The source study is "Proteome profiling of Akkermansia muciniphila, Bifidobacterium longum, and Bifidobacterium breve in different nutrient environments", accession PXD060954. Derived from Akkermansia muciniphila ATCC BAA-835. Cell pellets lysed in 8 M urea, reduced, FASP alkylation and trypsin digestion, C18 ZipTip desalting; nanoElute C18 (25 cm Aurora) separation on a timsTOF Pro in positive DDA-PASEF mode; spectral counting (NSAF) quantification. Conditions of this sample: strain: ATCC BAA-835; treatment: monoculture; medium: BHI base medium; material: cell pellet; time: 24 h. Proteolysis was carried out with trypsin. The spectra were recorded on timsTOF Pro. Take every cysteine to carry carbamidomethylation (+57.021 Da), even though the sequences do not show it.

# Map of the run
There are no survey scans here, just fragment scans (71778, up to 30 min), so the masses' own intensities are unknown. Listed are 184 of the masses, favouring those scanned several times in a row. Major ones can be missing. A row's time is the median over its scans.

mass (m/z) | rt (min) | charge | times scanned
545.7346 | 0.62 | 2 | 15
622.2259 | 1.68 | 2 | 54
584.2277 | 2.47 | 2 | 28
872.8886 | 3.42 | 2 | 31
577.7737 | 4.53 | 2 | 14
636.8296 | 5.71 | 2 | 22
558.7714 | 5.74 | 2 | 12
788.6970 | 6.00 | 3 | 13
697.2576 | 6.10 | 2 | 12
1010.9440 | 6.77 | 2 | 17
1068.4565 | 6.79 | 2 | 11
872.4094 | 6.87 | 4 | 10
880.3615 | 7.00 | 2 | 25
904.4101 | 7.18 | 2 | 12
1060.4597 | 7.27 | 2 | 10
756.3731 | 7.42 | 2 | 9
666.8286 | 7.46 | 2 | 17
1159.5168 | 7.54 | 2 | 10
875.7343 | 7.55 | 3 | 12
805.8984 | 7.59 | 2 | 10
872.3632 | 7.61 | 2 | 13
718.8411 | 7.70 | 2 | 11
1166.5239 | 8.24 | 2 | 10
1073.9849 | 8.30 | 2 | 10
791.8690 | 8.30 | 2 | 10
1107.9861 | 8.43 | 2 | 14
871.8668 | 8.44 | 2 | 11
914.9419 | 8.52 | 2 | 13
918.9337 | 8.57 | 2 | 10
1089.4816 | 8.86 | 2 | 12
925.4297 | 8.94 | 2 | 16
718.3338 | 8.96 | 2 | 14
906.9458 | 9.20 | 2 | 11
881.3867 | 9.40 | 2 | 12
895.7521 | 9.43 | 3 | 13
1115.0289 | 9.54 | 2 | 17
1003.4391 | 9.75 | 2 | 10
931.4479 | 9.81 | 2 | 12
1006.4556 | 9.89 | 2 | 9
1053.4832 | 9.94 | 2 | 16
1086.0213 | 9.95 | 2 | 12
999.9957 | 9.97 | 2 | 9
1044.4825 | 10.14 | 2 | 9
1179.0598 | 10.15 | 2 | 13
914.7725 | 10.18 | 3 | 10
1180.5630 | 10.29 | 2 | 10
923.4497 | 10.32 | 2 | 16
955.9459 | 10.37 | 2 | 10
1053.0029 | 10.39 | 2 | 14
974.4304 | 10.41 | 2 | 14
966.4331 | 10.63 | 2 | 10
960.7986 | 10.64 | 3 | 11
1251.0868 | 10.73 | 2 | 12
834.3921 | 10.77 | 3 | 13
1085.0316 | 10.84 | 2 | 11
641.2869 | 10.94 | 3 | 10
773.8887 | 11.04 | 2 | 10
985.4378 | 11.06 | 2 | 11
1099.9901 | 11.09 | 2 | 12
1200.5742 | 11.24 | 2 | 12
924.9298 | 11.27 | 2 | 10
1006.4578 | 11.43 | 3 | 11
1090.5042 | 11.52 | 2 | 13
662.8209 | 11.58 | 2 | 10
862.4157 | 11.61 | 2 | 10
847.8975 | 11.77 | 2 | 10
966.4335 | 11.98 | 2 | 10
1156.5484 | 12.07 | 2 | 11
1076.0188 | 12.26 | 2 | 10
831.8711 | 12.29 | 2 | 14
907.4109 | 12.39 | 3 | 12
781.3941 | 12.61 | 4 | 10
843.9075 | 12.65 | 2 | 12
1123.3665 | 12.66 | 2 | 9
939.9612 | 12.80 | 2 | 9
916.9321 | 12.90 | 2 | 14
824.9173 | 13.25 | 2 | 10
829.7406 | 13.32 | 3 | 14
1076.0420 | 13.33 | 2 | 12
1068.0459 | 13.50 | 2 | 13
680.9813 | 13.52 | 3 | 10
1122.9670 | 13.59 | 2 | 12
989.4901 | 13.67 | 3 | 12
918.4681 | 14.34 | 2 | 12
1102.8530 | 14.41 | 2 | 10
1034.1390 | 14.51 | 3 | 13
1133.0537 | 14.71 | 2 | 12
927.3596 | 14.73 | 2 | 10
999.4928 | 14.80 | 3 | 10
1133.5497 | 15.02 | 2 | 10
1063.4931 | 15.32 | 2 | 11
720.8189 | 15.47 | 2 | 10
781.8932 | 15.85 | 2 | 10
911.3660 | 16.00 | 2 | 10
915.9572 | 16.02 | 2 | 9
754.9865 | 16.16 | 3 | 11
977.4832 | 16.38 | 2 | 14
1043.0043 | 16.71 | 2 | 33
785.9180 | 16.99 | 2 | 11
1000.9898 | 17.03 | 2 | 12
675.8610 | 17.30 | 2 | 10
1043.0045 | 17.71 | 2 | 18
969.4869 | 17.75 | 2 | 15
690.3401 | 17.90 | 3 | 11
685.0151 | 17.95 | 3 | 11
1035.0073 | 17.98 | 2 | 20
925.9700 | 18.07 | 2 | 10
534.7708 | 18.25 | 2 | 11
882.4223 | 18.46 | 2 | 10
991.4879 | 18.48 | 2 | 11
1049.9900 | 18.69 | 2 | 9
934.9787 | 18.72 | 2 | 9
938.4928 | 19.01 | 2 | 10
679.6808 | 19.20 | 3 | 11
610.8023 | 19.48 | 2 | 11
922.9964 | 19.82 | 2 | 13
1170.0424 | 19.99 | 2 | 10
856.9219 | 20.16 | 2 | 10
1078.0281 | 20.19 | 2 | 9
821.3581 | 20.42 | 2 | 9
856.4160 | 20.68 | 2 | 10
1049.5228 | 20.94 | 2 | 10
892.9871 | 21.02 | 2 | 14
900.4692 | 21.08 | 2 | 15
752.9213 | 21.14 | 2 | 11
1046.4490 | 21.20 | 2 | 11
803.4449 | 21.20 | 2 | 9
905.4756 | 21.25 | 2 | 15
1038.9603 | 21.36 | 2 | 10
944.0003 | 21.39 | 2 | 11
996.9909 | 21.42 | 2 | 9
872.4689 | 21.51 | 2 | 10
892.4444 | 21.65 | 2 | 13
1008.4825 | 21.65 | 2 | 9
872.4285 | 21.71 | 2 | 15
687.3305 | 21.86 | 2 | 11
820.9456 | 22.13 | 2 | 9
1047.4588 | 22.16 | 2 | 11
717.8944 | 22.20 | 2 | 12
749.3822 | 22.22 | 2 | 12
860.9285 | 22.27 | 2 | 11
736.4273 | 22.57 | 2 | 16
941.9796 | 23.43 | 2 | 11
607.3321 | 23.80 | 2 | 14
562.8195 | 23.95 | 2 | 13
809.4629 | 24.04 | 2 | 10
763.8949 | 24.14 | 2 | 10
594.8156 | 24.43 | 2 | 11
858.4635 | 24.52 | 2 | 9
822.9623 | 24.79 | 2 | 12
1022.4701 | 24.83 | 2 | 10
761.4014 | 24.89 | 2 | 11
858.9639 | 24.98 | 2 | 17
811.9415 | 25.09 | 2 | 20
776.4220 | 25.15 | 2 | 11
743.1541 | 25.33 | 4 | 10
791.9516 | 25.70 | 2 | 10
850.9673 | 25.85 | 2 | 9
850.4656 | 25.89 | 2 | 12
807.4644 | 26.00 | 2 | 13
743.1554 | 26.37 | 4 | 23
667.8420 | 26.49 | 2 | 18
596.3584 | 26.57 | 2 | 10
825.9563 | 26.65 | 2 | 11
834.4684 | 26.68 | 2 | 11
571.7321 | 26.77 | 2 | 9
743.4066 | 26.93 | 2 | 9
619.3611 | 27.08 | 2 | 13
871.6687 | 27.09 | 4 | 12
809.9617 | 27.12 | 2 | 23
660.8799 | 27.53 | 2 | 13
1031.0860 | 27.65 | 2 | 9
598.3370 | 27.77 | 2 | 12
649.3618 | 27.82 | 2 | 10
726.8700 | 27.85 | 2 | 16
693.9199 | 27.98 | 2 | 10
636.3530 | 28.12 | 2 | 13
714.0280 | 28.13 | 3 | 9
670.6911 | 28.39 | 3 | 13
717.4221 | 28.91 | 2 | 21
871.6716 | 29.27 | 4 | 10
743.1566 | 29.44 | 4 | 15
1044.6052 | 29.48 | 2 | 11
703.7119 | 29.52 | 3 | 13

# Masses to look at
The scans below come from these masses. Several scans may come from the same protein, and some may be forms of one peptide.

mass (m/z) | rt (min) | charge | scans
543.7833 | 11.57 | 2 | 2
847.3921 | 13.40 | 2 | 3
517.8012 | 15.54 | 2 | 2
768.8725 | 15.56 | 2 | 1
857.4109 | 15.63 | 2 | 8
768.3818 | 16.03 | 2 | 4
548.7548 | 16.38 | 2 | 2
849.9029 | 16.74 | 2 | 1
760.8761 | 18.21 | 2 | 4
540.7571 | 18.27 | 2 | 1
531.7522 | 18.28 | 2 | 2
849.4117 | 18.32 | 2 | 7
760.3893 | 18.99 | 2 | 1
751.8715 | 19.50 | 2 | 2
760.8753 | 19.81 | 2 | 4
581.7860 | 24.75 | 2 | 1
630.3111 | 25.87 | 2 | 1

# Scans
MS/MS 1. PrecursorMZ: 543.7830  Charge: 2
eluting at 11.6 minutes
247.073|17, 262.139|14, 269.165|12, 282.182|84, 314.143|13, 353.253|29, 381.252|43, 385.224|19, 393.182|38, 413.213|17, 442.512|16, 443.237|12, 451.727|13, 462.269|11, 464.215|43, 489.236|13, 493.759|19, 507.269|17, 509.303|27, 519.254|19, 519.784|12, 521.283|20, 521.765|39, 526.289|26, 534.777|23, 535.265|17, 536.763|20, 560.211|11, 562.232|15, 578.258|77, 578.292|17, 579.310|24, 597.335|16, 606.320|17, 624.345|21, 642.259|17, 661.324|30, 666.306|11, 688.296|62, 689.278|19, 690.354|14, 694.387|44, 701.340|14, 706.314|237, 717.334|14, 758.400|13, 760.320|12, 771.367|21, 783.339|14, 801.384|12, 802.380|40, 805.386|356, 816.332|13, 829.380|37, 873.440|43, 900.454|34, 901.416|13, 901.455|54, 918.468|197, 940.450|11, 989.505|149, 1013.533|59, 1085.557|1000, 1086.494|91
Peaks accounted for:
* 262.139 = y2
* 393.182 = y3
* 464.215 = y4
* 578.258 = y5
* 706.314 = y6
* 805.386 = y7
* 918.468 = y8
* 989.505 = y9
* 282.182 = b3
* 381.252 = b4
* 509.303 = b5
* 694.387 = b7
* 940.450 = b9
* 688.296 = y6-18
* 900.454 = y8-18
* 606.320 = b6-17
* 353.253 = a4
* 534.777 = precursor-18(2+)
* 535.265 = precursor-17(2+)
* 247.073 = MD internal
* 314.143 = QNA internal
* 413.213 = VQNA internal
Match: PAIVQNAMDK
Confidence in the match: 0.99
Other contenders: nothing close
Source protein: Pyruvate flavodoxin/ferredoxin oxidoreductase domain protein (Amuc_0799, B2UQ98)

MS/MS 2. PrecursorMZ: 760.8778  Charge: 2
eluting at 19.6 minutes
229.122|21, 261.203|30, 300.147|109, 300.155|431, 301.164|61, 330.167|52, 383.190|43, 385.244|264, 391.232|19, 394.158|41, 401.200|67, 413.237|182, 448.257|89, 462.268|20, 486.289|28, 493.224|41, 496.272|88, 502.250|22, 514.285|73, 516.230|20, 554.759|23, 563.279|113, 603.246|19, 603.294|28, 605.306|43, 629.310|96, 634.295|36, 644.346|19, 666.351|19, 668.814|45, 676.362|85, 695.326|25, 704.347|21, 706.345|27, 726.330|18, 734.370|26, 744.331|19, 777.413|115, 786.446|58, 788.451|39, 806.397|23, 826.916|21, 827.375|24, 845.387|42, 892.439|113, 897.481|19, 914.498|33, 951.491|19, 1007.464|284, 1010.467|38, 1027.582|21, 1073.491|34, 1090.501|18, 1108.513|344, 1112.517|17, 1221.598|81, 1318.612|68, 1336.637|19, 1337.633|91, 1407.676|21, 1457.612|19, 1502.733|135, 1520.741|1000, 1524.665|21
Peaks accounted for:
* 391.232 = y3
* 448.257 = y4
* 563.279 = y5
* 676.362 = y6
* 777.413 = y7
* 892.439 = y8
* 1007.464 = y9
* 1108.513 = y10
* 554.759 = y10(2+)
* 1221.598 = y11
* 1336.637 = y12
* 668.814 = y12(2+)
* 1407.676 = y13
* 300.155 = b3
* 413.237 = b4
* 514.285 = b5
* 629.310 = b6
* 744.331 = b7
* 845.387 = b8
* 1073.491 = b10
* 1090.501 = y10-18
* 1318.612 = y12-18
* 695.326 = y13-18(2+)
* 496.272 = b5-18
* 726.330 = b7-18
* 827.375 = b8-18
* 1112.517 = b11-18
* 385.244 = a4
* 486.289 = a5
* 1520.741 = precursor
* 330.167 = DIT internal
* 401.200 = ADIT internal
Match: IADITDDTLN[Deamidated]GMIK
Confidence in the match: 0.99
Other contenders: nothing close
Source protein: Pyruvate flavodoxin/ferredoxin oxidoreductase domain protein (Amuc_0799, B2UQ98)

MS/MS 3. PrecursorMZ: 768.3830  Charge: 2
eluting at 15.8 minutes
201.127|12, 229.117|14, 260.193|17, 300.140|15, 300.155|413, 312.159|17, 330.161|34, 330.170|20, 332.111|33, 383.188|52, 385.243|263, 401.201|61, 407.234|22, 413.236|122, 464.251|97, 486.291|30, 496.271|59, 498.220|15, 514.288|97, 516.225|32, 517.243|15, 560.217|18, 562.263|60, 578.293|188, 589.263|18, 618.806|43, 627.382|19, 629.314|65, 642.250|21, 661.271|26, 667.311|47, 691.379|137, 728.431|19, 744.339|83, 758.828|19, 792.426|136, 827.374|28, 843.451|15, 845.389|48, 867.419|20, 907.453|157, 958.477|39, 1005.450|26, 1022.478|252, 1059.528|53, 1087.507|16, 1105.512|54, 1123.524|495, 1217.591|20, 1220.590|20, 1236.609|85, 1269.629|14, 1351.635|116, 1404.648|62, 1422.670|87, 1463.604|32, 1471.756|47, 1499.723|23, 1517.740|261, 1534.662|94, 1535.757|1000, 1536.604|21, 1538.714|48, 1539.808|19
Compared with scan 2, the neutral mass is about 15.01 Da heavier. Recurring here: that scan's b3, b4, b5, b6, b7 and b8. Moved by the same mass: scan 2's y5 to 578.293, y6 to 691.379, y7 to 792.426, y8 to 907.453, y9 to 1022.478.
Peaks accounted for:
* 260.193 = y2
* 407.234 = y3
* 464.251 = y4
* 578.293 = y5
* 691.379 = y6
* 792.426 = y7
* 907.453 = y8
* 1022.478 = y9
* 1123.524 = y10
* 562.263 = y10(2+)
* 1236.609 = y11
* 618.806 = y11(2+)
* 1351.635 = y12
* 1422.670 = y13
* 300.155 = b3
* 413.236 = b4
* 514.288 = b5
* 629.314 = b6
* 744.339 = b7
* 845.389 = b8
* 958.477 = b9
* 627.382 = y6-64
* 728.431 = y7-64
* 843.451 = y8-64
* 1005.450 = y9-17
* 1059.528 = y10-64
* 1105.512 = y10-18
* 667.311 = y12-18(2+)
* 1404.648 = y13-18
* 496.271 = b5-18
* 827.374 = b8-18
* 385.243 = a4
* 486.291 = a5
* 1535.757 = precursor
* 229.117 = DI internal
* 401.201 = ADIT internal
Match: IADITDDTLNGM[Oxidation]IK
Confidence in the match: 0.99
Other contenders: nothing close
Source protein: Pyruvate flavodoxin/ferredoxin oxidoreductase domain protein (Amuc_0799, B2UQ98)

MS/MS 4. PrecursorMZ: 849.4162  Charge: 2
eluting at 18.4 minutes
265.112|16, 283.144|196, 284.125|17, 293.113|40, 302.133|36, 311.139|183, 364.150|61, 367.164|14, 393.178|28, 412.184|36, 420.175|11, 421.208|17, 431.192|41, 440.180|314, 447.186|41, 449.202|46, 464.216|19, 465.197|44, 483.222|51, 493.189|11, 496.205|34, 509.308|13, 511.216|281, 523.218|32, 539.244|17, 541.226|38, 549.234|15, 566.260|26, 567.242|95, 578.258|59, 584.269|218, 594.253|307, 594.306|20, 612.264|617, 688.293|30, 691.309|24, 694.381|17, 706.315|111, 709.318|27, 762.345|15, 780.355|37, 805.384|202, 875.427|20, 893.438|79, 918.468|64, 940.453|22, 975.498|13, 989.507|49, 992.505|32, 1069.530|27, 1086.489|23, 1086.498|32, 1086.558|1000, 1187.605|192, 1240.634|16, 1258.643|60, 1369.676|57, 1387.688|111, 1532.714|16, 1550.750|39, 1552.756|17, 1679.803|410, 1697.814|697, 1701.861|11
Against scan 1, the neutral mass is about 611.27 Da heavier. Recurring here: that scan's y3, y4, y5, y6, y7, y8 and y9. Shifted by that mass: that scan's b3 to 893.438 (b8 here), b4 to 992.505 (b9 here).
Peaks accounted for:
* 393.178 = y3
* 464.216 = y4
* 578.258 = y5
* 706.315 = y6
* 805.384 = y7
* 918.468 = y8
* 989.507 = y9
* 1086.558 = y10
* 1187.605 = y11
* 594.306 = y11(2+)
* 1258.643 = y12
* 1387.688 = y13
* 1550.750 = y14
* 311.139 = b2
* 440.180 = b3
* 511.216 = b4
* 612.264 = b5
* 709.318 = b6
* 780.355 = b7
* 893.438 = b8
* 992.505 = b9
* 447.186 = y4-17
* 1069.530 = y10-17
* 1240.634 = y12-18
* 1369.676 = y13-18
* 594.253 = b5-18
* 691.309 = b6-18
* 762.345 = b7-18
* 875.427 = b8-18
* 283.144 = a2
* 412.184 = a3
* 483.222 = a4
* 584.269 = a5
* 1697.814 = precursor
* 284.125 = EAT-18 internal
* 293.113 = YE internal
* 302.133 = EAT internal
* 364.150 = YEA internal
* 465.197 = YEAT internal
* 509.308 = PAIVQ internal
Match: FYEATPAIVQNAMDK
Confidence in the match: 0.99
Other contenders: nothing close
Source protein: Pyruvate flavodoxin/ferredoxin oxidoreductase domain protein (Amuc_0799, B2UQ98)

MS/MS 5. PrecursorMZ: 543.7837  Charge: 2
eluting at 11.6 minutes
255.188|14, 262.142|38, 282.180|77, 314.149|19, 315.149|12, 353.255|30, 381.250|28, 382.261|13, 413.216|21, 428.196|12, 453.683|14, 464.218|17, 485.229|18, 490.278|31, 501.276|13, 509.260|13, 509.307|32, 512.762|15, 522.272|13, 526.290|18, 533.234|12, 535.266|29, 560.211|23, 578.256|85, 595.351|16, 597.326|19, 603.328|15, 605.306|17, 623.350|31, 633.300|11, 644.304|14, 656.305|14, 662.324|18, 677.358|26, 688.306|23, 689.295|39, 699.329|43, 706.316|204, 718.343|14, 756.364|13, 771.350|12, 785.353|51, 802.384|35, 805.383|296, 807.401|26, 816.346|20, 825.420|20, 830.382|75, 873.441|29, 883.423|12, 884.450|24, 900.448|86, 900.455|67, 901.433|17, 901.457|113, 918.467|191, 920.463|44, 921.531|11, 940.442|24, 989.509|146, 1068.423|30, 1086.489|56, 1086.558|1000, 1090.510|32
The same precursor as scan 1 and at about the same time. Shared peaks include that scan's b9, y2, y4, y5, y6, y7, y8 and y9.
Peaks accounted for:
* 262.142 = y2
* 464.218 = y4
* 578.256 = y5
* 706.316 = y6
* 805.383 = y7
* 918.467 = y8
* 989.509 = y9
* 282.180 = b3
* 381.250 = b4
* 509.307 = b5
* 623.350 = b6
* 825.420 = b8
* 940.442 = b9
* 688.306 = y6-18
* 689.295 = y6-17
* 900.455 = y8-18
* 901.433 = y8-17
* 677.358 = b7-17
* 353.255 = a4
* 595.351 = a6
* 535.266 = precursor-17(2+)
* 1086.558 = precursor
Match: PAIVQNAMDK
Confidence in the match: 0.99
Other contenders: nothing close
Source protein: Pyruvate flavodoxin/ferredoxin oxidoreductase domain protein (Amuc_0799, B2UQ98)

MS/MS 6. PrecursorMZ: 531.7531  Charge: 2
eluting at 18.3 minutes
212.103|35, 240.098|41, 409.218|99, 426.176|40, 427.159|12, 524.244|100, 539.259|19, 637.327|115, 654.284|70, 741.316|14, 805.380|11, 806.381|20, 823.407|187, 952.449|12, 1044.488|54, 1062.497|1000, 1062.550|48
Peaks accounted for:
* 409.218 = y3
* 524.244 = y4
* 637.327 = y5
* 823.407 = y6
* 240.098 = b2
* 426.176 = b3
* 539.259 = b4
* 654.284 = b5
* 741.316 = b6
* 806.381 = y6-17
* 212.103 = a2
* 1062.497 = precursor
Match: QE[Dehydrated]WLDSFR
Confidence in the match: 0.70
Other contenders: something unlisted - 0.30
Source protein: Pyruvate flavodoxin/ferredoxin oxidoreductase domain protein (Amuc_0799, B2UQ98), if the peptide is right

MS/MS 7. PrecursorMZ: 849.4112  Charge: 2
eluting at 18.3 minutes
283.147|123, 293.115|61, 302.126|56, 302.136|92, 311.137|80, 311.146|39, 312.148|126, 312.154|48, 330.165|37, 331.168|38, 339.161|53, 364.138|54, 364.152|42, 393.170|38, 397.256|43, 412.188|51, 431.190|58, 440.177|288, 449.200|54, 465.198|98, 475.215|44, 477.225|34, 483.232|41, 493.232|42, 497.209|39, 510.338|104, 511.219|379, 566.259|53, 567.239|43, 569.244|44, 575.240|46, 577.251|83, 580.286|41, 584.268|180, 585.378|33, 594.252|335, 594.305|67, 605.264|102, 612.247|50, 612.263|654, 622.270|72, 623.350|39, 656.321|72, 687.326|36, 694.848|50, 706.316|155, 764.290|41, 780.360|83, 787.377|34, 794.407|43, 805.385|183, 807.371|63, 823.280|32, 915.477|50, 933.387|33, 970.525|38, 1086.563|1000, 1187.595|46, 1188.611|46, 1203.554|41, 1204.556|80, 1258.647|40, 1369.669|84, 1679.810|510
The same precursor as scan 4 and at about the same time. The peaks in common include that scan's b5, b7, y6, y7, y10, y11, y11(2+) and y12.
Peaks accounted for:
* 706.316 = y6
* 805.385 = y7
* 1086.563 = y10
* 1187.595 = y11
* 594.305 = y11(2+)
* 1258.647 = y12
* 311.137 = b2
* 440.177 = b3
* 511.219 = b4
* 612.263 = b5
* 780.360 = b7
* 787.377 = y7-18
* 1369.669 = y13-18
* 594.252 = b5-18
* 283.147 = a2
* 412.188 = a3
* 584.268 = a5
* 302.136 = EAT internal
* 364.152 = YEA internal
* 465.198 = YEAT internal
* 623.350 = PAIVQN internal
Match: FYEATPAIVQNAMDK
Confidence in the match: 0.99
Other contenders: nothing close
Source protein: Pyruvate flavodoxin/ferredoxin oxidoreductase domain protein (Amuc_0799, B2UQ98)

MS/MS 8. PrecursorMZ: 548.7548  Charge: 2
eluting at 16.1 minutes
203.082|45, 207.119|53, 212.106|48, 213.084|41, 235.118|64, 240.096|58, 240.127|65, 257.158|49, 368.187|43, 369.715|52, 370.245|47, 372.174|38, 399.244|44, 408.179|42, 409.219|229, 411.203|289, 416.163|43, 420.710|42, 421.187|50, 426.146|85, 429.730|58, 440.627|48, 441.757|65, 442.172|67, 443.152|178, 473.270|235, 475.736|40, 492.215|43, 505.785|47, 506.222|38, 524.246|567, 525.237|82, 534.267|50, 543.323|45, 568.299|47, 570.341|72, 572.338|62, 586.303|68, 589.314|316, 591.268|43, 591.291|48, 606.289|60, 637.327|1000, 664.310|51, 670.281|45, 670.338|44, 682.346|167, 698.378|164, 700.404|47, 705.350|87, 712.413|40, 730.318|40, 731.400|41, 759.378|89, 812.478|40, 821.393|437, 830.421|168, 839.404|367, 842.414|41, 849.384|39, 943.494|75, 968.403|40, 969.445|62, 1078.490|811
Peaks accounted for:
* 409.219 = y3
* 524.246 = y4
* 637.327 = y5
* 839.404 = y6
* 821.393 = y6-18
* 411.203 = y6-18(2+)
* 240.096 = b2-18
* 442.172 = b3-18
* 443.152 = b3-17
* 670.281 = b5-18
Match: QEW[Oxidation]LDSFR
Confidence in the match: 0.90
Other contenders: nothing close
Source protein: Pyruvate flavodoxin/ferredoxin oxidoreductase domain protein (Amuc_0799, B2UQ98)

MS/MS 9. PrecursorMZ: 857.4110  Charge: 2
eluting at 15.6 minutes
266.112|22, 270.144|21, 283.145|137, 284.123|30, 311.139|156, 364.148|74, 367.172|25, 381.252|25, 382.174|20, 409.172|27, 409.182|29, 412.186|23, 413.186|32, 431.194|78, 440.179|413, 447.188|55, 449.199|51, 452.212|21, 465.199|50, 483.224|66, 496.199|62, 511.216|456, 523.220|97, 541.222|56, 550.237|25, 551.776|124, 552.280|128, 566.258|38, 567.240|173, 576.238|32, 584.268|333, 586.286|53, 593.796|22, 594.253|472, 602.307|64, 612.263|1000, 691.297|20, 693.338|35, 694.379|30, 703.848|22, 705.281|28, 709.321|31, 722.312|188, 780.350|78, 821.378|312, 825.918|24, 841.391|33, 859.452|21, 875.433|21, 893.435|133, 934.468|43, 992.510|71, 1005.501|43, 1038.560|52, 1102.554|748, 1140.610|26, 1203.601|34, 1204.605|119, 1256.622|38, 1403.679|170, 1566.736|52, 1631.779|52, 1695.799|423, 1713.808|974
Relative to scan 4, this peptide measures about 15.99 Da heavier. The peaks in common include that scan's b2, b3, b4, b5, b6, b7, b8 and b9. Moved by the same mass: that scan's y3 to 409.172, y5 to 594.253, y6 to 722.312, y7 to 821.378, y8 to 934.468.
Peaks accounted for:
* 409.172 = y3
* 594.253 = y5
* 722.312 = y6
* 821.378 = y7
* 934.468 = y8
* 1005.501 = y9
* 1102.554 = y10
* 551.776 = y10(2+)
* 1203.601 = y11
* 602.307 = y11(2+)
* 1403.679 = y13
* 1566.736 = y14
* 311.139 = b2
* 440.179 = b3
* 511.216 = b4
* 612.263 = b5
* 709.321 = b6
* 780.350 = b7
* 893.435 = b8
* 992.510 = b9
* 576.238 = y5-18
* 705.281 = y6-17
* 1038.560 = y10-64
* 593.796 = y11-17(2+)
* 1256.622 = y12-18
* 693.338 = y13-18(2+)
* 691.297 = b6-18
* 875.433 = b8-18
* 283.145 = a2
* 412.186 = a3
* 483.224 = a4
* 584.268 = a5
* 1713.808 = precursor
* 270.144 = ATP internal
* 364.148 = YEA internal
* 465.199 = YEAT internal
* 552.280 = y10(2+) 13C
Match: FYEATPAIVQNAM[Oxidation]DK
Confidence in the match: 0.99
Other contenders: nothing close
Source protein: Pyruvate flavodoxin/ferredoxin oxidoreductase domain protein (Amuc_0799, B2UQ98)

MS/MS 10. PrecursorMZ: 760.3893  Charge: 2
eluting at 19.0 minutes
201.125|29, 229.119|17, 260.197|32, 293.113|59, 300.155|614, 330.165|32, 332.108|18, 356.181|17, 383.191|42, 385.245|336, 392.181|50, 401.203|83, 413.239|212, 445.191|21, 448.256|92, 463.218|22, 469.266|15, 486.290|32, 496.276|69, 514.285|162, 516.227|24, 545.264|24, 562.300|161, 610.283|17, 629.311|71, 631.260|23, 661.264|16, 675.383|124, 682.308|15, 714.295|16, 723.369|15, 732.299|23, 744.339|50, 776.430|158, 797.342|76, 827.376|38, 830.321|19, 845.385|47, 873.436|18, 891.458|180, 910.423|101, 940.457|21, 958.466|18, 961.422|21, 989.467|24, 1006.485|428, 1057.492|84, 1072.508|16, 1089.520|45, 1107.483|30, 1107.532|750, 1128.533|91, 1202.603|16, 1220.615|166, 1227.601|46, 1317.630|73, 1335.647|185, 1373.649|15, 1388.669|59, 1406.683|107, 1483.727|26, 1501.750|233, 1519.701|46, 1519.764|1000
Relative to scan 2, this peptide measures about 0.98 Da lighter. The peaks in common include scan 2's b3, b4, b5, b6, b7, b8 and y4. Shifted by that mass: that scan's b10 to 1072.508, y5 to 562.300, y6 to 675.383, y7 to 776.430, y8 to 891.458.
Peaks accounted for:
* 260.197 = y2
* 448.256 = y4
* 562.300 = y5
* 675.383 = y6
* 776.430 = y7
* 891.458 = y8
* 1006.485 = y9
* 1107.532 = y10
* 1220.615 = y11
* 1335.647 = y12
* 1406.683 = y13
* 300.155 = b3
* 413.239 = b4
* 514.285 = b5
* 629.311 = b6
* 744.339 = b7
* 845.385 = b8
* 958.466 = b9
* 1072.508 = b10
* 1373.649 = b13
* 989.467 = y9-17
* 1089.520 = y10-18
* 545.264 = y10-18(2+)
* 1202.603 = y11-18
* 1317.630 = y12-18
* 1388.669 = y13-18
* 496.276 = b5-18
* 827.376 = b8-18
* 940.457 = b9-18
* 385.245 = a4
* 486.290 = a5
* 1519.764 = precursor
* 229.119 = DI internal
* 330.165 = DIT internal
* 332.108 = TDD internal
* 401.203 = ADIT internal
* 445.191 = DITD internal
Match: IADITDDTLNGMIK
Confidence in the match: 0.99
Other contenders: nothing close
Source protein: Pyruvate flavodoxin/ferredoxin oxidoreductase domain protein (Amuc_0799, B2UQ98)
Further peaks fit a co-eluting peptide: YEVAFLDENYTR (2+), giving b2 293.113, b3 392.181, b4 463.218, b5 610.283, b6 723.369, y6 797.342, y7 910.423, y8 1057.492, y9 1128.533, y10 1227.601

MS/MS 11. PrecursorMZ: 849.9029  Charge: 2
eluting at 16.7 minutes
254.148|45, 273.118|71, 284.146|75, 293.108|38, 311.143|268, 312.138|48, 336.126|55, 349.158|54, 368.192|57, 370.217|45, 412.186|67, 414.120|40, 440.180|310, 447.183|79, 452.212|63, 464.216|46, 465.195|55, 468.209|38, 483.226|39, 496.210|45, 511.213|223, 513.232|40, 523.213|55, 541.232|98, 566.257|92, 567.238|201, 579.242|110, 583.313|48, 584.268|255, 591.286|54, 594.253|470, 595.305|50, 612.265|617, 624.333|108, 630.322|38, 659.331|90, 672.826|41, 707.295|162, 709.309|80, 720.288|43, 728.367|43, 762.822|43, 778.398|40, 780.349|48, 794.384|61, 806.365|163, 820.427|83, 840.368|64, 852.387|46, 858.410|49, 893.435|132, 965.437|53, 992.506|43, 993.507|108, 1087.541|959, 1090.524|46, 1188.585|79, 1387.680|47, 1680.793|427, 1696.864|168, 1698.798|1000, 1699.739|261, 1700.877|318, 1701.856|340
Against scan 4, the neutral mass is about 0.97 Da heavier. Shared peaks include that scan's b3, b4, b5, b6, b7, b8, b9 and y4. Moved by the same mass: that scan's y5 to 579.242, y6 to 707.295, y7 to 806.365, y10 to 1087.541, y11 to 1188.585.
Peaks accounted for:
* 464.216 = y4
* 579.242 = y5
* 707.295 = y6
* 806.365 = y7
* 1087.541 = y10
* 1188.585 = y11
* 630.322 = y12(2+)
* 311.143 = b2
* 440.180 = b3
* 511.213 = b4
* 612.265 = b5
* 709.309 = b6
* 780.349 = b7
* 893.435 = b8
* 992.506 = b9
* 447.183 = y4-17
* 594.253 = b5-18
* 412.186 = a3
* 483.226 = a4
* 584.268 = a5
* 1698.798 = precursor
* 465.195 = YEAT internal
* 624.333 = PAIVQN[Deamidated] internal
Match: FYEATPAIVQN[Deamidated]AMDK
Confidence in the match: 0.95
Other contenders: nothing close
Source protein: Pyruvate flavodoxin/ferredoxin oxidoreductase domain protein (Amuc_0799, B2UQ98)

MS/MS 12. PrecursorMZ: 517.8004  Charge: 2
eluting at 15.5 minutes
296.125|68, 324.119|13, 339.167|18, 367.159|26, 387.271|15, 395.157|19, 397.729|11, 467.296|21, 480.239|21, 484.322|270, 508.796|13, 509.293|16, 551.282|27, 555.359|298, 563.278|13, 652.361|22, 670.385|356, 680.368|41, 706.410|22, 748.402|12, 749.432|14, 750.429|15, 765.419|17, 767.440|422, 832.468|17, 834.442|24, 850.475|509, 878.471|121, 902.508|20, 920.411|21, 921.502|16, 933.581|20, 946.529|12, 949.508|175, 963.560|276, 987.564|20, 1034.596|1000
Peaks accounted for:
* 387.271 = y3
* 484.322 = y4
* 555.359 = y5
* 670.385 = y6
* 767.440 = y7
* 850.475 = y8
* 963.560 = y9
* 480.239 = b5
* 551.282 = b6
* 467.296 = y4-17
* 749.432 = y7-18
* 832.468 = y8-18
* 946.529 = y9-17
* 508.796 = precursor-18(2+)
* 509.293 = precursor-17(2+)
* 1034.596 = precursor
* 296.125 = T[Dehydrated]PD internal
* 367.159 = T[Dehydrated]PDA internal
Match: ALT[Dehydrated]PDAPVLR
Confidence in the match: 0.90
Other contenders: nothing close
Source protein: Pyruvate flavodoxin/ferredoxin oxidoreductase domain protein (Amuc_0799, B2UQ98)

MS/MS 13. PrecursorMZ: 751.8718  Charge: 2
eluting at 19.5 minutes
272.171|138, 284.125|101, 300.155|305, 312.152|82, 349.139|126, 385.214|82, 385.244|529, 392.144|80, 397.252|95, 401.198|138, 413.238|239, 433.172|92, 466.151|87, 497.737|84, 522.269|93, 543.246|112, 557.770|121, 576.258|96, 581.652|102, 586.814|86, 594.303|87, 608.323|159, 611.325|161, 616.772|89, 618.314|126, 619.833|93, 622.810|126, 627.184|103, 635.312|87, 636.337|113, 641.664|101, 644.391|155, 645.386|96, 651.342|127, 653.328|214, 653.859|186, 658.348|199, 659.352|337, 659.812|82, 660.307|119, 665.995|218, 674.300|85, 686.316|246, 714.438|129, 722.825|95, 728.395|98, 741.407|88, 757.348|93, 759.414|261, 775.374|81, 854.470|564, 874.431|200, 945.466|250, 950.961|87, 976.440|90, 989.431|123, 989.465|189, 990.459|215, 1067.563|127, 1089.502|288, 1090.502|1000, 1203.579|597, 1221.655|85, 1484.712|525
Against scan 10, this peptide measures about 17.04 Da lighter. The peaks in common include that scan's b3 and b4. Moved by the same mass: that scan's y6 to 658.348, y8 to 874.431, y9 to 989.465, y10 to 1090.502, y11 to 1203.579.
Peaks accounted for:
* 658.348 = y6
* 759.414 = y7
* 874.431 = y8
* 989.465 = y9
* 1090.502 = y10
* 1203.579 = y11
* 659.812 = y12(2+)
* 300.155 = b3
* 413.238 = b4
* 741.407 = y7-18
* 686.316 = y13-18(2+)
* 385.244 = a4
* 312.152 = TLN[Ammonia-loss] internal
Match: IADITDDTLN[Ammonia-loss]GMIK
Confidence in the match: 0.70
Other contenders: something unlisted - 0.30
Source protein: Pyruvate flavodoxin/ferredoxin oxidoreductase domain protein (Amuc_0799, B2UQ98), if the peptide is right

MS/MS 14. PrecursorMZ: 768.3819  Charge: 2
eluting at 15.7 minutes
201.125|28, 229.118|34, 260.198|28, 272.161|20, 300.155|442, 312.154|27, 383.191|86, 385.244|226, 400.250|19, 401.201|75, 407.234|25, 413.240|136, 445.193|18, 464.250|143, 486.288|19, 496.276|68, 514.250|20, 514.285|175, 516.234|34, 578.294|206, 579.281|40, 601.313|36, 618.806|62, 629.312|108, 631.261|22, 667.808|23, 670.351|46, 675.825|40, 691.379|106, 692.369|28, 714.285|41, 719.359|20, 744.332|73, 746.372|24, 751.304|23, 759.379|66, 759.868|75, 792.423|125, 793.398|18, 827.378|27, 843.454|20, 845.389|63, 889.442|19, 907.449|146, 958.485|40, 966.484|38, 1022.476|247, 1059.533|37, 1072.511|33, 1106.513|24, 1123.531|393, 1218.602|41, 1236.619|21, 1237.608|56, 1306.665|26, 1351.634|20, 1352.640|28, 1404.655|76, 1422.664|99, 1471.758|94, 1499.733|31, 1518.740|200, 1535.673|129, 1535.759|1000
Same precursor as scan 3 and at about the same time. The peaks in common include scan 3's y7, y8, y9, y10, y11, y11(2+), y12 and y13.
Peaks accounted for:
* 260.198 = y2
* 407.234 = y3
* 464.250 = y4
* 578.294 = y5
* 691.379 = y6
* 792.423 = y7
* 907.449 = y8
* 1022.476 = y9
* 1123.531 = y10
* 1236.619 = y11
* 618.806 = y11(2+)
* 1351.634 = y12
* 1422.664 = y13
* 300.155 = b3
* 413.240 = b4
* 514.285 = b5
* 629.312 = b6
* 744.332 = b7
* 845.389 = b8
* 958.485 = b9
* 1072.511 = b10
* 843.454 = y8-64
* 889.442 = y8-18
* 1059.533 = y10-64
* 1106.513 = y10-17
* 1218.602 = y11-18
* 667.808 = y12-17(2+)
* 1404.655 = y13-18
* 496.276 = b5-18
* 827.378 = b8-18
* 272.161 = a3
* 385.244 = a4
* 486.288 = a5
* 601.313 = a6
* 759.379 = precursor-18(2+)
* 759.868 = precursor-17(2+)
* 1535.759 = precursor
* 229.118 = DI internal
* 401.201 = ADIT internal
* 445.193 = DITD internal
* 1352.640 = y12 13C
Match: IADITDDTLNGM[Oxidation]IK
Confidence in the match: 0.99
Other contenders: nothing close
Source protein: Pyruvate flavodoxin/ferredoxin oxidoreductase domain protein (Amuc_0799, B2UQ98)

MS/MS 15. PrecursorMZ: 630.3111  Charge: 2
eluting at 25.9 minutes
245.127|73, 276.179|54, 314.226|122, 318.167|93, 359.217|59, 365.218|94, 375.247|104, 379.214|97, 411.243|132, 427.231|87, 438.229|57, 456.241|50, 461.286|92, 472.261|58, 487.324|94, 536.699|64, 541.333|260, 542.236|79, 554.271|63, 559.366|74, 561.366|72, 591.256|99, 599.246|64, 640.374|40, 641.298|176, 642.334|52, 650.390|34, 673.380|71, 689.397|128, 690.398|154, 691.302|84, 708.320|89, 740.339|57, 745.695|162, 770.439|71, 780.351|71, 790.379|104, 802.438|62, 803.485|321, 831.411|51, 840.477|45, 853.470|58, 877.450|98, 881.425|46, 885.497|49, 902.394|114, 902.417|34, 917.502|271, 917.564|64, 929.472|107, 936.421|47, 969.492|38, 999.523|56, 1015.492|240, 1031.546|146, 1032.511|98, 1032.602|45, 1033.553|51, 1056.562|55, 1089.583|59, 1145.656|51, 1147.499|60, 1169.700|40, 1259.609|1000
Peaks accounted for:
* 379.214 = y3
* 641.298 = y5
* 902.417 = y7
* 1015.492 = y8
* 245.127 = b2
* 472.261 = b4
* 881.425 = b7
Match: PFINFFDGFR
Confidence in the match: 0.65
Other contenders: something unlisted - 0.35
Source protein: Pyruvate flavodoxin/ferredoxin oxidoreductase domain protein (Amuc_0799, B2UQ98), if the peptide is right

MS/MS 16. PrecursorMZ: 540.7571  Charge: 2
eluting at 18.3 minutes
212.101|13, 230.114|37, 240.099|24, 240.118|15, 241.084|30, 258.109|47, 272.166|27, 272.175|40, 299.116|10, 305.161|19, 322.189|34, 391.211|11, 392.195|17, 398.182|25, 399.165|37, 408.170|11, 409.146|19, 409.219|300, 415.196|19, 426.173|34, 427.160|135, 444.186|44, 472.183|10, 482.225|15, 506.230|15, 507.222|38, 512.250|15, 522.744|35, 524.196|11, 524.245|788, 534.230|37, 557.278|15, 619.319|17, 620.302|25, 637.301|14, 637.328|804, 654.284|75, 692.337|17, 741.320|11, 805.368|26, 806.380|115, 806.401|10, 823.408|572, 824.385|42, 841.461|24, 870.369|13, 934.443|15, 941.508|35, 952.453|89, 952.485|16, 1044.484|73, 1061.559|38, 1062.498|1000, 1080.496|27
Compared with scan 8, the neutral mass is about 16.00 Da lighter. Recurring here: that scan's y3, y4 and y5. Moved by the same mass: scan 8's y6 to 823.408.
Peaks accounted for:
* 322.189 = y2
* 409.219 = y3
* 524.245 = y4
* 637.328 = y5
* 823.408 = y6
* 952.453 = y7
* 258.109 = b2
* 444.186 = b3
* 557.278 = b4
* 305.161 = y2-17
* 391.211 = y3-18
* 392.195 = y3-17
* 506.230 = y4-18
* 507.222 = y4-17
* 619.319 = y5-18
* 620.302 = y5-17
* 806.380 = y6-17
* 934.443 = y7-18
* 240.099 = b2-18
* 241.084 = b2-17
* 426.173 = b3-18
* 427.160 = b3-17
* 654.284 = b5-18
* 741.320 = b6-18
* 230.114 = a2
* 415.196 = WLD internal
Match: QEWLDSFR
Confidence in the match: 0.99
Other contenders: nothing close
Source protein: Pyruvate flavodoxin/ferredoxin oxidoreductase domain protein (Amuc_0799, B2UQ98)

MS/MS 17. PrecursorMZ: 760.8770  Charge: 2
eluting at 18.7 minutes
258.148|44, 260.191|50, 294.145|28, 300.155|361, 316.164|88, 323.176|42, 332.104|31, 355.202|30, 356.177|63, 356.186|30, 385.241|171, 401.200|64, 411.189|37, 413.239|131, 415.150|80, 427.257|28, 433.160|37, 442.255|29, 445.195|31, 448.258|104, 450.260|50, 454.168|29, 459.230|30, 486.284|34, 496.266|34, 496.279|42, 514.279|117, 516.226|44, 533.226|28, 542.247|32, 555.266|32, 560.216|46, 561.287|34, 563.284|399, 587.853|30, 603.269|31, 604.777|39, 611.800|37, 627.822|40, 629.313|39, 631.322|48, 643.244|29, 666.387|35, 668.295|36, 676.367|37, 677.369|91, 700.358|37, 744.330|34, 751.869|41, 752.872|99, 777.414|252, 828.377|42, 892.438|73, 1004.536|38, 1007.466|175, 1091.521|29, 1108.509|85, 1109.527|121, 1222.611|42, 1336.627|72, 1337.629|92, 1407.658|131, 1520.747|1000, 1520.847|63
Same precursor as scan 2. Shared peaks include scan 2's y5, y6, y7, y8, y9, y10, y12 and y13.
Peaks accounted for:
* 448.258 = y4
* 563.284 = y5
* 676.367 = y6
* 777.414 = y7
* 892.438 = y8
* 1007.466 = y9
* 1108.509 = y10
* 1336.627 = y12
* 1407.658 = y13
* 300.155 = b3
* 413.239 = b4
* 514.279 = b5
* 629.313 = b6
* 744.330 = b7
* 496.279 = b5-18
* 385.241 = a4
* 751.869 = precursor-18(2+)
* 1520.747 = precursor
* 401.200 = ADIT internal
* 1337.629 = y12 13C
Match: IADITDDTLN[Deamidated]GMIK
Confidence in the match: 0.99
Other contenders: nothing close
Source protein: Pyruvate flavodoxin/ferredoxin oxidoreductase domain protein (Amuc_0799, B2UQ98)

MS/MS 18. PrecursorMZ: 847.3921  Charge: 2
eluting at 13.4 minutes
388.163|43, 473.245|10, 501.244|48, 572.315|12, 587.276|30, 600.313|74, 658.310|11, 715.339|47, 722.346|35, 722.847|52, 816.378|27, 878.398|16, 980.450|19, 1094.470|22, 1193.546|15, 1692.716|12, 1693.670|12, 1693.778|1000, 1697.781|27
Peaks accounted for:
* 587.276 = y5
* 658.310 = y6
* 816.378 = y8
* 1094.470 = y10
* 1193.546 = y11
* 722.346 = y13(2+)
* 388.163 = b3
* 501.244 = b4
* 600.313 = b5
* 715.339 = b6
* 878.398 = b7
* 572.315 = a5
* 1693.778 = precursor
* 722.847 = y13(2+) 13C
Match: SYHLVDYTGAPDAER
Confidence in the match: 0.99
Other contenders: nothing close
Source protein: Pyruvate flavodoxin/ferredoxin oxidoreductase domain protein (Amuc_0799, B2UQ98)

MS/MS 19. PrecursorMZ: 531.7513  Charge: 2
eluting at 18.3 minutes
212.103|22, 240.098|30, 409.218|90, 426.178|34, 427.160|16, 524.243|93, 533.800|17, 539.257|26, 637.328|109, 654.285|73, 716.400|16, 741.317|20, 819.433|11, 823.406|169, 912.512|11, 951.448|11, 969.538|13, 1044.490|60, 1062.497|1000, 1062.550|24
Against scan 16, this peptide measures about 18.01 Da lighter. Recurring here: that scan's y3, y4, y5 and y6. Moved by the same mass: scan 16's b2 to 240.098, b3 to 426.178, b4 to 539.257.
Peaks accounted for:
* 409.218 = y3
* 524.243 = y4
* 637.328 = y5
* 823.406 = y6
* 240.098 = b2
* 426.178 = b3
* 539.257 = b4
* 654.285 = b5
* 741.317 = b6
* 212.103 = a2
* 1062.497 = precursor
Match: QE[Dehydrated]WLDSFR
Confidence in the match: 0.90
Other contenders: nothing close
Source protein: Pyruvate flavodoxin/ferredoxin oxidoreductase domain protein (Amuc_0799, B2UQ98)

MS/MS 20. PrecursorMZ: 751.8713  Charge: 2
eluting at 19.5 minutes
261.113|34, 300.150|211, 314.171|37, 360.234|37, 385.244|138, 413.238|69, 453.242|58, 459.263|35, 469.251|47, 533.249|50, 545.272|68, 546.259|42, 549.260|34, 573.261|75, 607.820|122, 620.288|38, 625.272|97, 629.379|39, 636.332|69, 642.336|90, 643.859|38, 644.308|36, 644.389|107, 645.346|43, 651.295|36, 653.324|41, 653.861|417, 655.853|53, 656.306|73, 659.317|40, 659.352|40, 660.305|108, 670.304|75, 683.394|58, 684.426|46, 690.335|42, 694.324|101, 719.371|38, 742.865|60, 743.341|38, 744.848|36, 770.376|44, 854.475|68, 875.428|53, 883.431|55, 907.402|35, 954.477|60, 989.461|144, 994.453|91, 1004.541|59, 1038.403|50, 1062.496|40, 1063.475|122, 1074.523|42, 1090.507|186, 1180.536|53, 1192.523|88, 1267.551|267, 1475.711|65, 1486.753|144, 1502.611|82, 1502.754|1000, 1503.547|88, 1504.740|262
Peaks accounted for:
* 545.272 = y5
* 989.461 = y9
* 1090.507 = y10
* 300.150 = b3
* 413.238 = b4
* 651.295 = y12-17(2+)
* 385.244 = a4
* 742.865 = precursor-18(2+)
Match: IADITDDTLN[Ammonia-loss]GMIK
Confidence in the match: 0.30
Other contenders: something unlisted - 0.70
Source protein: Pyruvate flavodoxin/ferredoxin oxidoreductase domain protein (Amuc_0799, B2UQ98), if the peptide is right

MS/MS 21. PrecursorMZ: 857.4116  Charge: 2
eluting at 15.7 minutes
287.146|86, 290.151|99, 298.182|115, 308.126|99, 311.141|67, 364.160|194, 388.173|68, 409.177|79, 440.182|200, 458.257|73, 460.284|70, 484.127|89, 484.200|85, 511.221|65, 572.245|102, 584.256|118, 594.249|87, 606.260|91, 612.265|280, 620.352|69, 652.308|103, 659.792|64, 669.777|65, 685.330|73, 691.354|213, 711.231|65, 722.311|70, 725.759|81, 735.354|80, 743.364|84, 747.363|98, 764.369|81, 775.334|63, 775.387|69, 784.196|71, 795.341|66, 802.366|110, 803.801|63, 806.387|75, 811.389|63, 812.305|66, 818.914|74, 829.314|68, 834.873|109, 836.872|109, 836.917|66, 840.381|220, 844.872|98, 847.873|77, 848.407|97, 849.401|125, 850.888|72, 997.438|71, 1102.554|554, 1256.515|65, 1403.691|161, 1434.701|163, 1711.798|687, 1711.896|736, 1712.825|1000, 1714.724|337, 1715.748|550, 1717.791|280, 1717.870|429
Same precursor as scan 9 and at about the same time. The peaks in common include that scan's b3, b4, b5, y3, y5, y6, y10 and y13.
Peaks accounted for:
* 409.177 = y3
* 594.249 = y5
* 722.311 = y6
* 1102.554 = y10
* 1403.691 = y13
* 311.141 = b2
* 440.182 = b3
* 511.221 = b4
* 612.265 = b5
* 1434.701 = b13-18
* 848.407 = precursor-18(2+)
Match: FYEATPAIVQNAM[Oxidation]DK
Confidence in the match: 0.99
Other contenders: nothing close
Source protein: Pyruvate flavodoxin/ferredoxin oxidoreductase domain protein (Amuc_0799, B2UQ98)

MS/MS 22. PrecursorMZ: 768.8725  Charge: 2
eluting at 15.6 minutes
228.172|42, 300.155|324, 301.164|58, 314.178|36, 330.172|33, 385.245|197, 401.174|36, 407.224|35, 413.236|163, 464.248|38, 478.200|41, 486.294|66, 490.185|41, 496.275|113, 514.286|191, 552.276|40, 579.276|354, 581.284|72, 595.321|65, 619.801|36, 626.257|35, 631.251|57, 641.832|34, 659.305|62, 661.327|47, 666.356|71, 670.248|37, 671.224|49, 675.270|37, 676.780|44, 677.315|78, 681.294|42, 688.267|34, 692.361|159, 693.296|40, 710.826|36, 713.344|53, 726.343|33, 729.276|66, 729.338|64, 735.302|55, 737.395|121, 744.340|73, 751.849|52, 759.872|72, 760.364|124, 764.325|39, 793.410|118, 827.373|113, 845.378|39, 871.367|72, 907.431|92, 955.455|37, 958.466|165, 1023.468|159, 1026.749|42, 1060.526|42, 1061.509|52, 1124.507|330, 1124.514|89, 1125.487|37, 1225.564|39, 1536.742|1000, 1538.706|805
Relative to scan 3, the neutral mass is about 0.98 Da heavier. Shared peaks include that scan's b3, b4, b5, b7, b8, b9 and y4. Moved by the same mass: that scan's y5 to 579.276, y6 to 692.361, y7 to 793.410, y9 to 1023.468, y10 to 1124.514.
Peaks accounted for:
* 464.248 = y4
* 579.276 = y5
* 692.361 = y6
* 793.410 = y7
* 1023.468 = y9
* 1124.514 = y10
* 300.155 = b3
* 413.236 = b4
* 514.286 = b5
* 744.340 = b7
* 845.378 = b8
* 958.466 = b9
* 496.275 = b5-18
* 827.373 = b8-18
* 385.245 = a4
* 486.294 = a5
* 759.872 = precursor-18(2+)
* 760.364 = precursor-17(2+)
* 1536.742 = precursor
Match: IADITDDTLN[Deamidated]GM[Oxidation]IK
Confidence in the match: 0.98
Other contenders: nothing close
Source protein: Pyruvate flavodoxin/ferredoxin oxidoreductase domain protein (Amuc_0799, B2UQ98)

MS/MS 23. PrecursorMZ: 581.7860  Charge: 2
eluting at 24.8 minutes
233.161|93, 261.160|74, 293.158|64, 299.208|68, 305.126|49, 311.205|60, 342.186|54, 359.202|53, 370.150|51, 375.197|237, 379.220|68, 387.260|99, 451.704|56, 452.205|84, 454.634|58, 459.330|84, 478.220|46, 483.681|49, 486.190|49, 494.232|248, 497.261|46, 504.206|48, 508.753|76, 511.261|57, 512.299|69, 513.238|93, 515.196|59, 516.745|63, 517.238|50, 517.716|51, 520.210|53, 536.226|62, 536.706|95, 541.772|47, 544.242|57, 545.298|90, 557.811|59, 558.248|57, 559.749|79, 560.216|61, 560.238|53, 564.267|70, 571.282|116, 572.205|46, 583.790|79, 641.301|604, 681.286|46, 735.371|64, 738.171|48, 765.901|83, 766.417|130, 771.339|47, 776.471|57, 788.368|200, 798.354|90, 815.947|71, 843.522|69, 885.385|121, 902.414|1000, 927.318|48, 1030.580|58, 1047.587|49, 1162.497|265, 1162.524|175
Peaks accounted for:
* 494.232 = y4
* 641.301 = y5
* 788.368 = y6
* 902.414 = y7
* 451.704 = y7(2+)
* 261.160 = b2
* 375.197 = b3
* 771.339 = y6-17
* 885.385 = y7-17
* 233.161 = a2
Match: FINFFDGFR
Confidence in the match: 0.98
Other contenders: nothing close
Source protein: Pyruvate flavodoxin/ferredoxin oxidoreductase domain protein (Amuc_0799, B2UQ98)

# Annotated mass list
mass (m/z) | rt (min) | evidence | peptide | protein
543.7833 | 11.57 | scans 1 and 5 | PAIVQNAMDK | Pyruvate flavodoxin/ferredoxin oxidoreductase domain protein (B2UQ98)
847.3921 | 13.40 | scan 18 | SYHLVDYTGAPDAER | Pyruvate flavodoxin/ferredoxin oxidoreductase domain protein (B2UQ98)
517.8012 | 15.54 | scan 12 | ALT[Dehydrated]PDAPVLR | Pyruvate flavodoxin/ferredoxin oxidoreductase domain protein (B2UQ98)
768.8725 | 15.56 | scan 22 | IADITDDTLN[Deamidated]GM[Oxidation]IK | Pyruvate flavodoxin/ferredoxin oxidoreductase domain protein (B2UQ98)
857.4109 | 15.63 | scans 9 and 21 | FYEATPAIVQNAM[Oxidation]DK | Pyruvate flavodoxin/ferredoxin oxidoreductase domain protein (B2UQ98)
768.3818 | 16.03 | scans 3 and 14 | IADITDDTLNGM[Oxidation]IK | Pyruvate flavodoxin/ferredoxin oxidoreductase domain protein (B2UQ98)
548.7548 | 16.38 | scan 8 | QEW[Oxidation]LDSFR | Pyruvate flavodoxin/ferredoxin oxidoreductase domain protein (B2UQ98)
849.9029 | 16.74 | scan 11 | FYEATPAIVQN[Deamidated]AMDK | Pyruvate flavodoxin/ferredoxin oxidoreductase domain protein (B2UQ98)
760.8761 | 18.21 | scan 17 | IADITDDTLN[Deamidated]GMIK | Pyruvate flavodoxin/ferredoxin oxidoreductase domain protein (B2UQ98)
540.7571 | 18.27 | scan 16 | QEWLDSFR | Pyruvate flavodoxin/ferredoxin oxidoreductase domain protein (B2UQ98)
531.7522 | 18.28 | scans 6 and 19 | QE[Dehydrated]WLDSFR | Pyruvate flavodoxin/ferredoxin oxidoreductase domain protein (B2UQ98)
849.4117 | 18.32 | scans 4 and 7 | FYEATPAIVQNAMDK | Pyruvate flavodoxin/ferredoxin oxidoreductase domain protein (B2UQ98)
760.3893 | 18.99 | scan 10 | IADITDDTLNGMIK | Pyruvate flavodoxin/ferredoxin oxidoreductase domain protein (B2UQ98)
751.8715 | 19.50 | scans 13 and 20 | IADITDDTLN[Ammonia-loss]GMIK (uncertain) | Pyruvate flavodoxin/ferredoxin oxidoreductase domain protein (B2UQ98), if the peptide is right
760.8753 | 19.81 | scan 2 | IADITDDTLN[Deamidated]GMIK | Pyruvate flavodoxin/ferredoxin oxidoreductase domain protein (B2UQ98)
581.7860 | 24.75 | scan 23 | FINFFDGFR | Pyruvate flavodoxin/ferredoxin oxidoreductase domain protein (B2UQ98)
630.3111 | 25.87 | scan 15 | PFINFFDGFR (uncertain) | Pyruvate flavodoxin/ferredoxin oxidoreductase domain protein (B2UQ98), if the peptide is right

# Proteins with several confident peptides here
- Scans 1, 2, 3, 4, 5, 7, 8, 9, 10, 11, 12, 14, 16, 17, 18, 19, 21, 22 and 23: 7 peptides of Pyruvate flavodoxin/ferredoxin oxidoreductase domain protein (Amuc_0799, B2UQ98). These scans cover residues 171-179, 187-208, 211-220, 239-253 and 261-275 of its 1192 residues. Scans 6, 13, 15 and 20 may belong here too.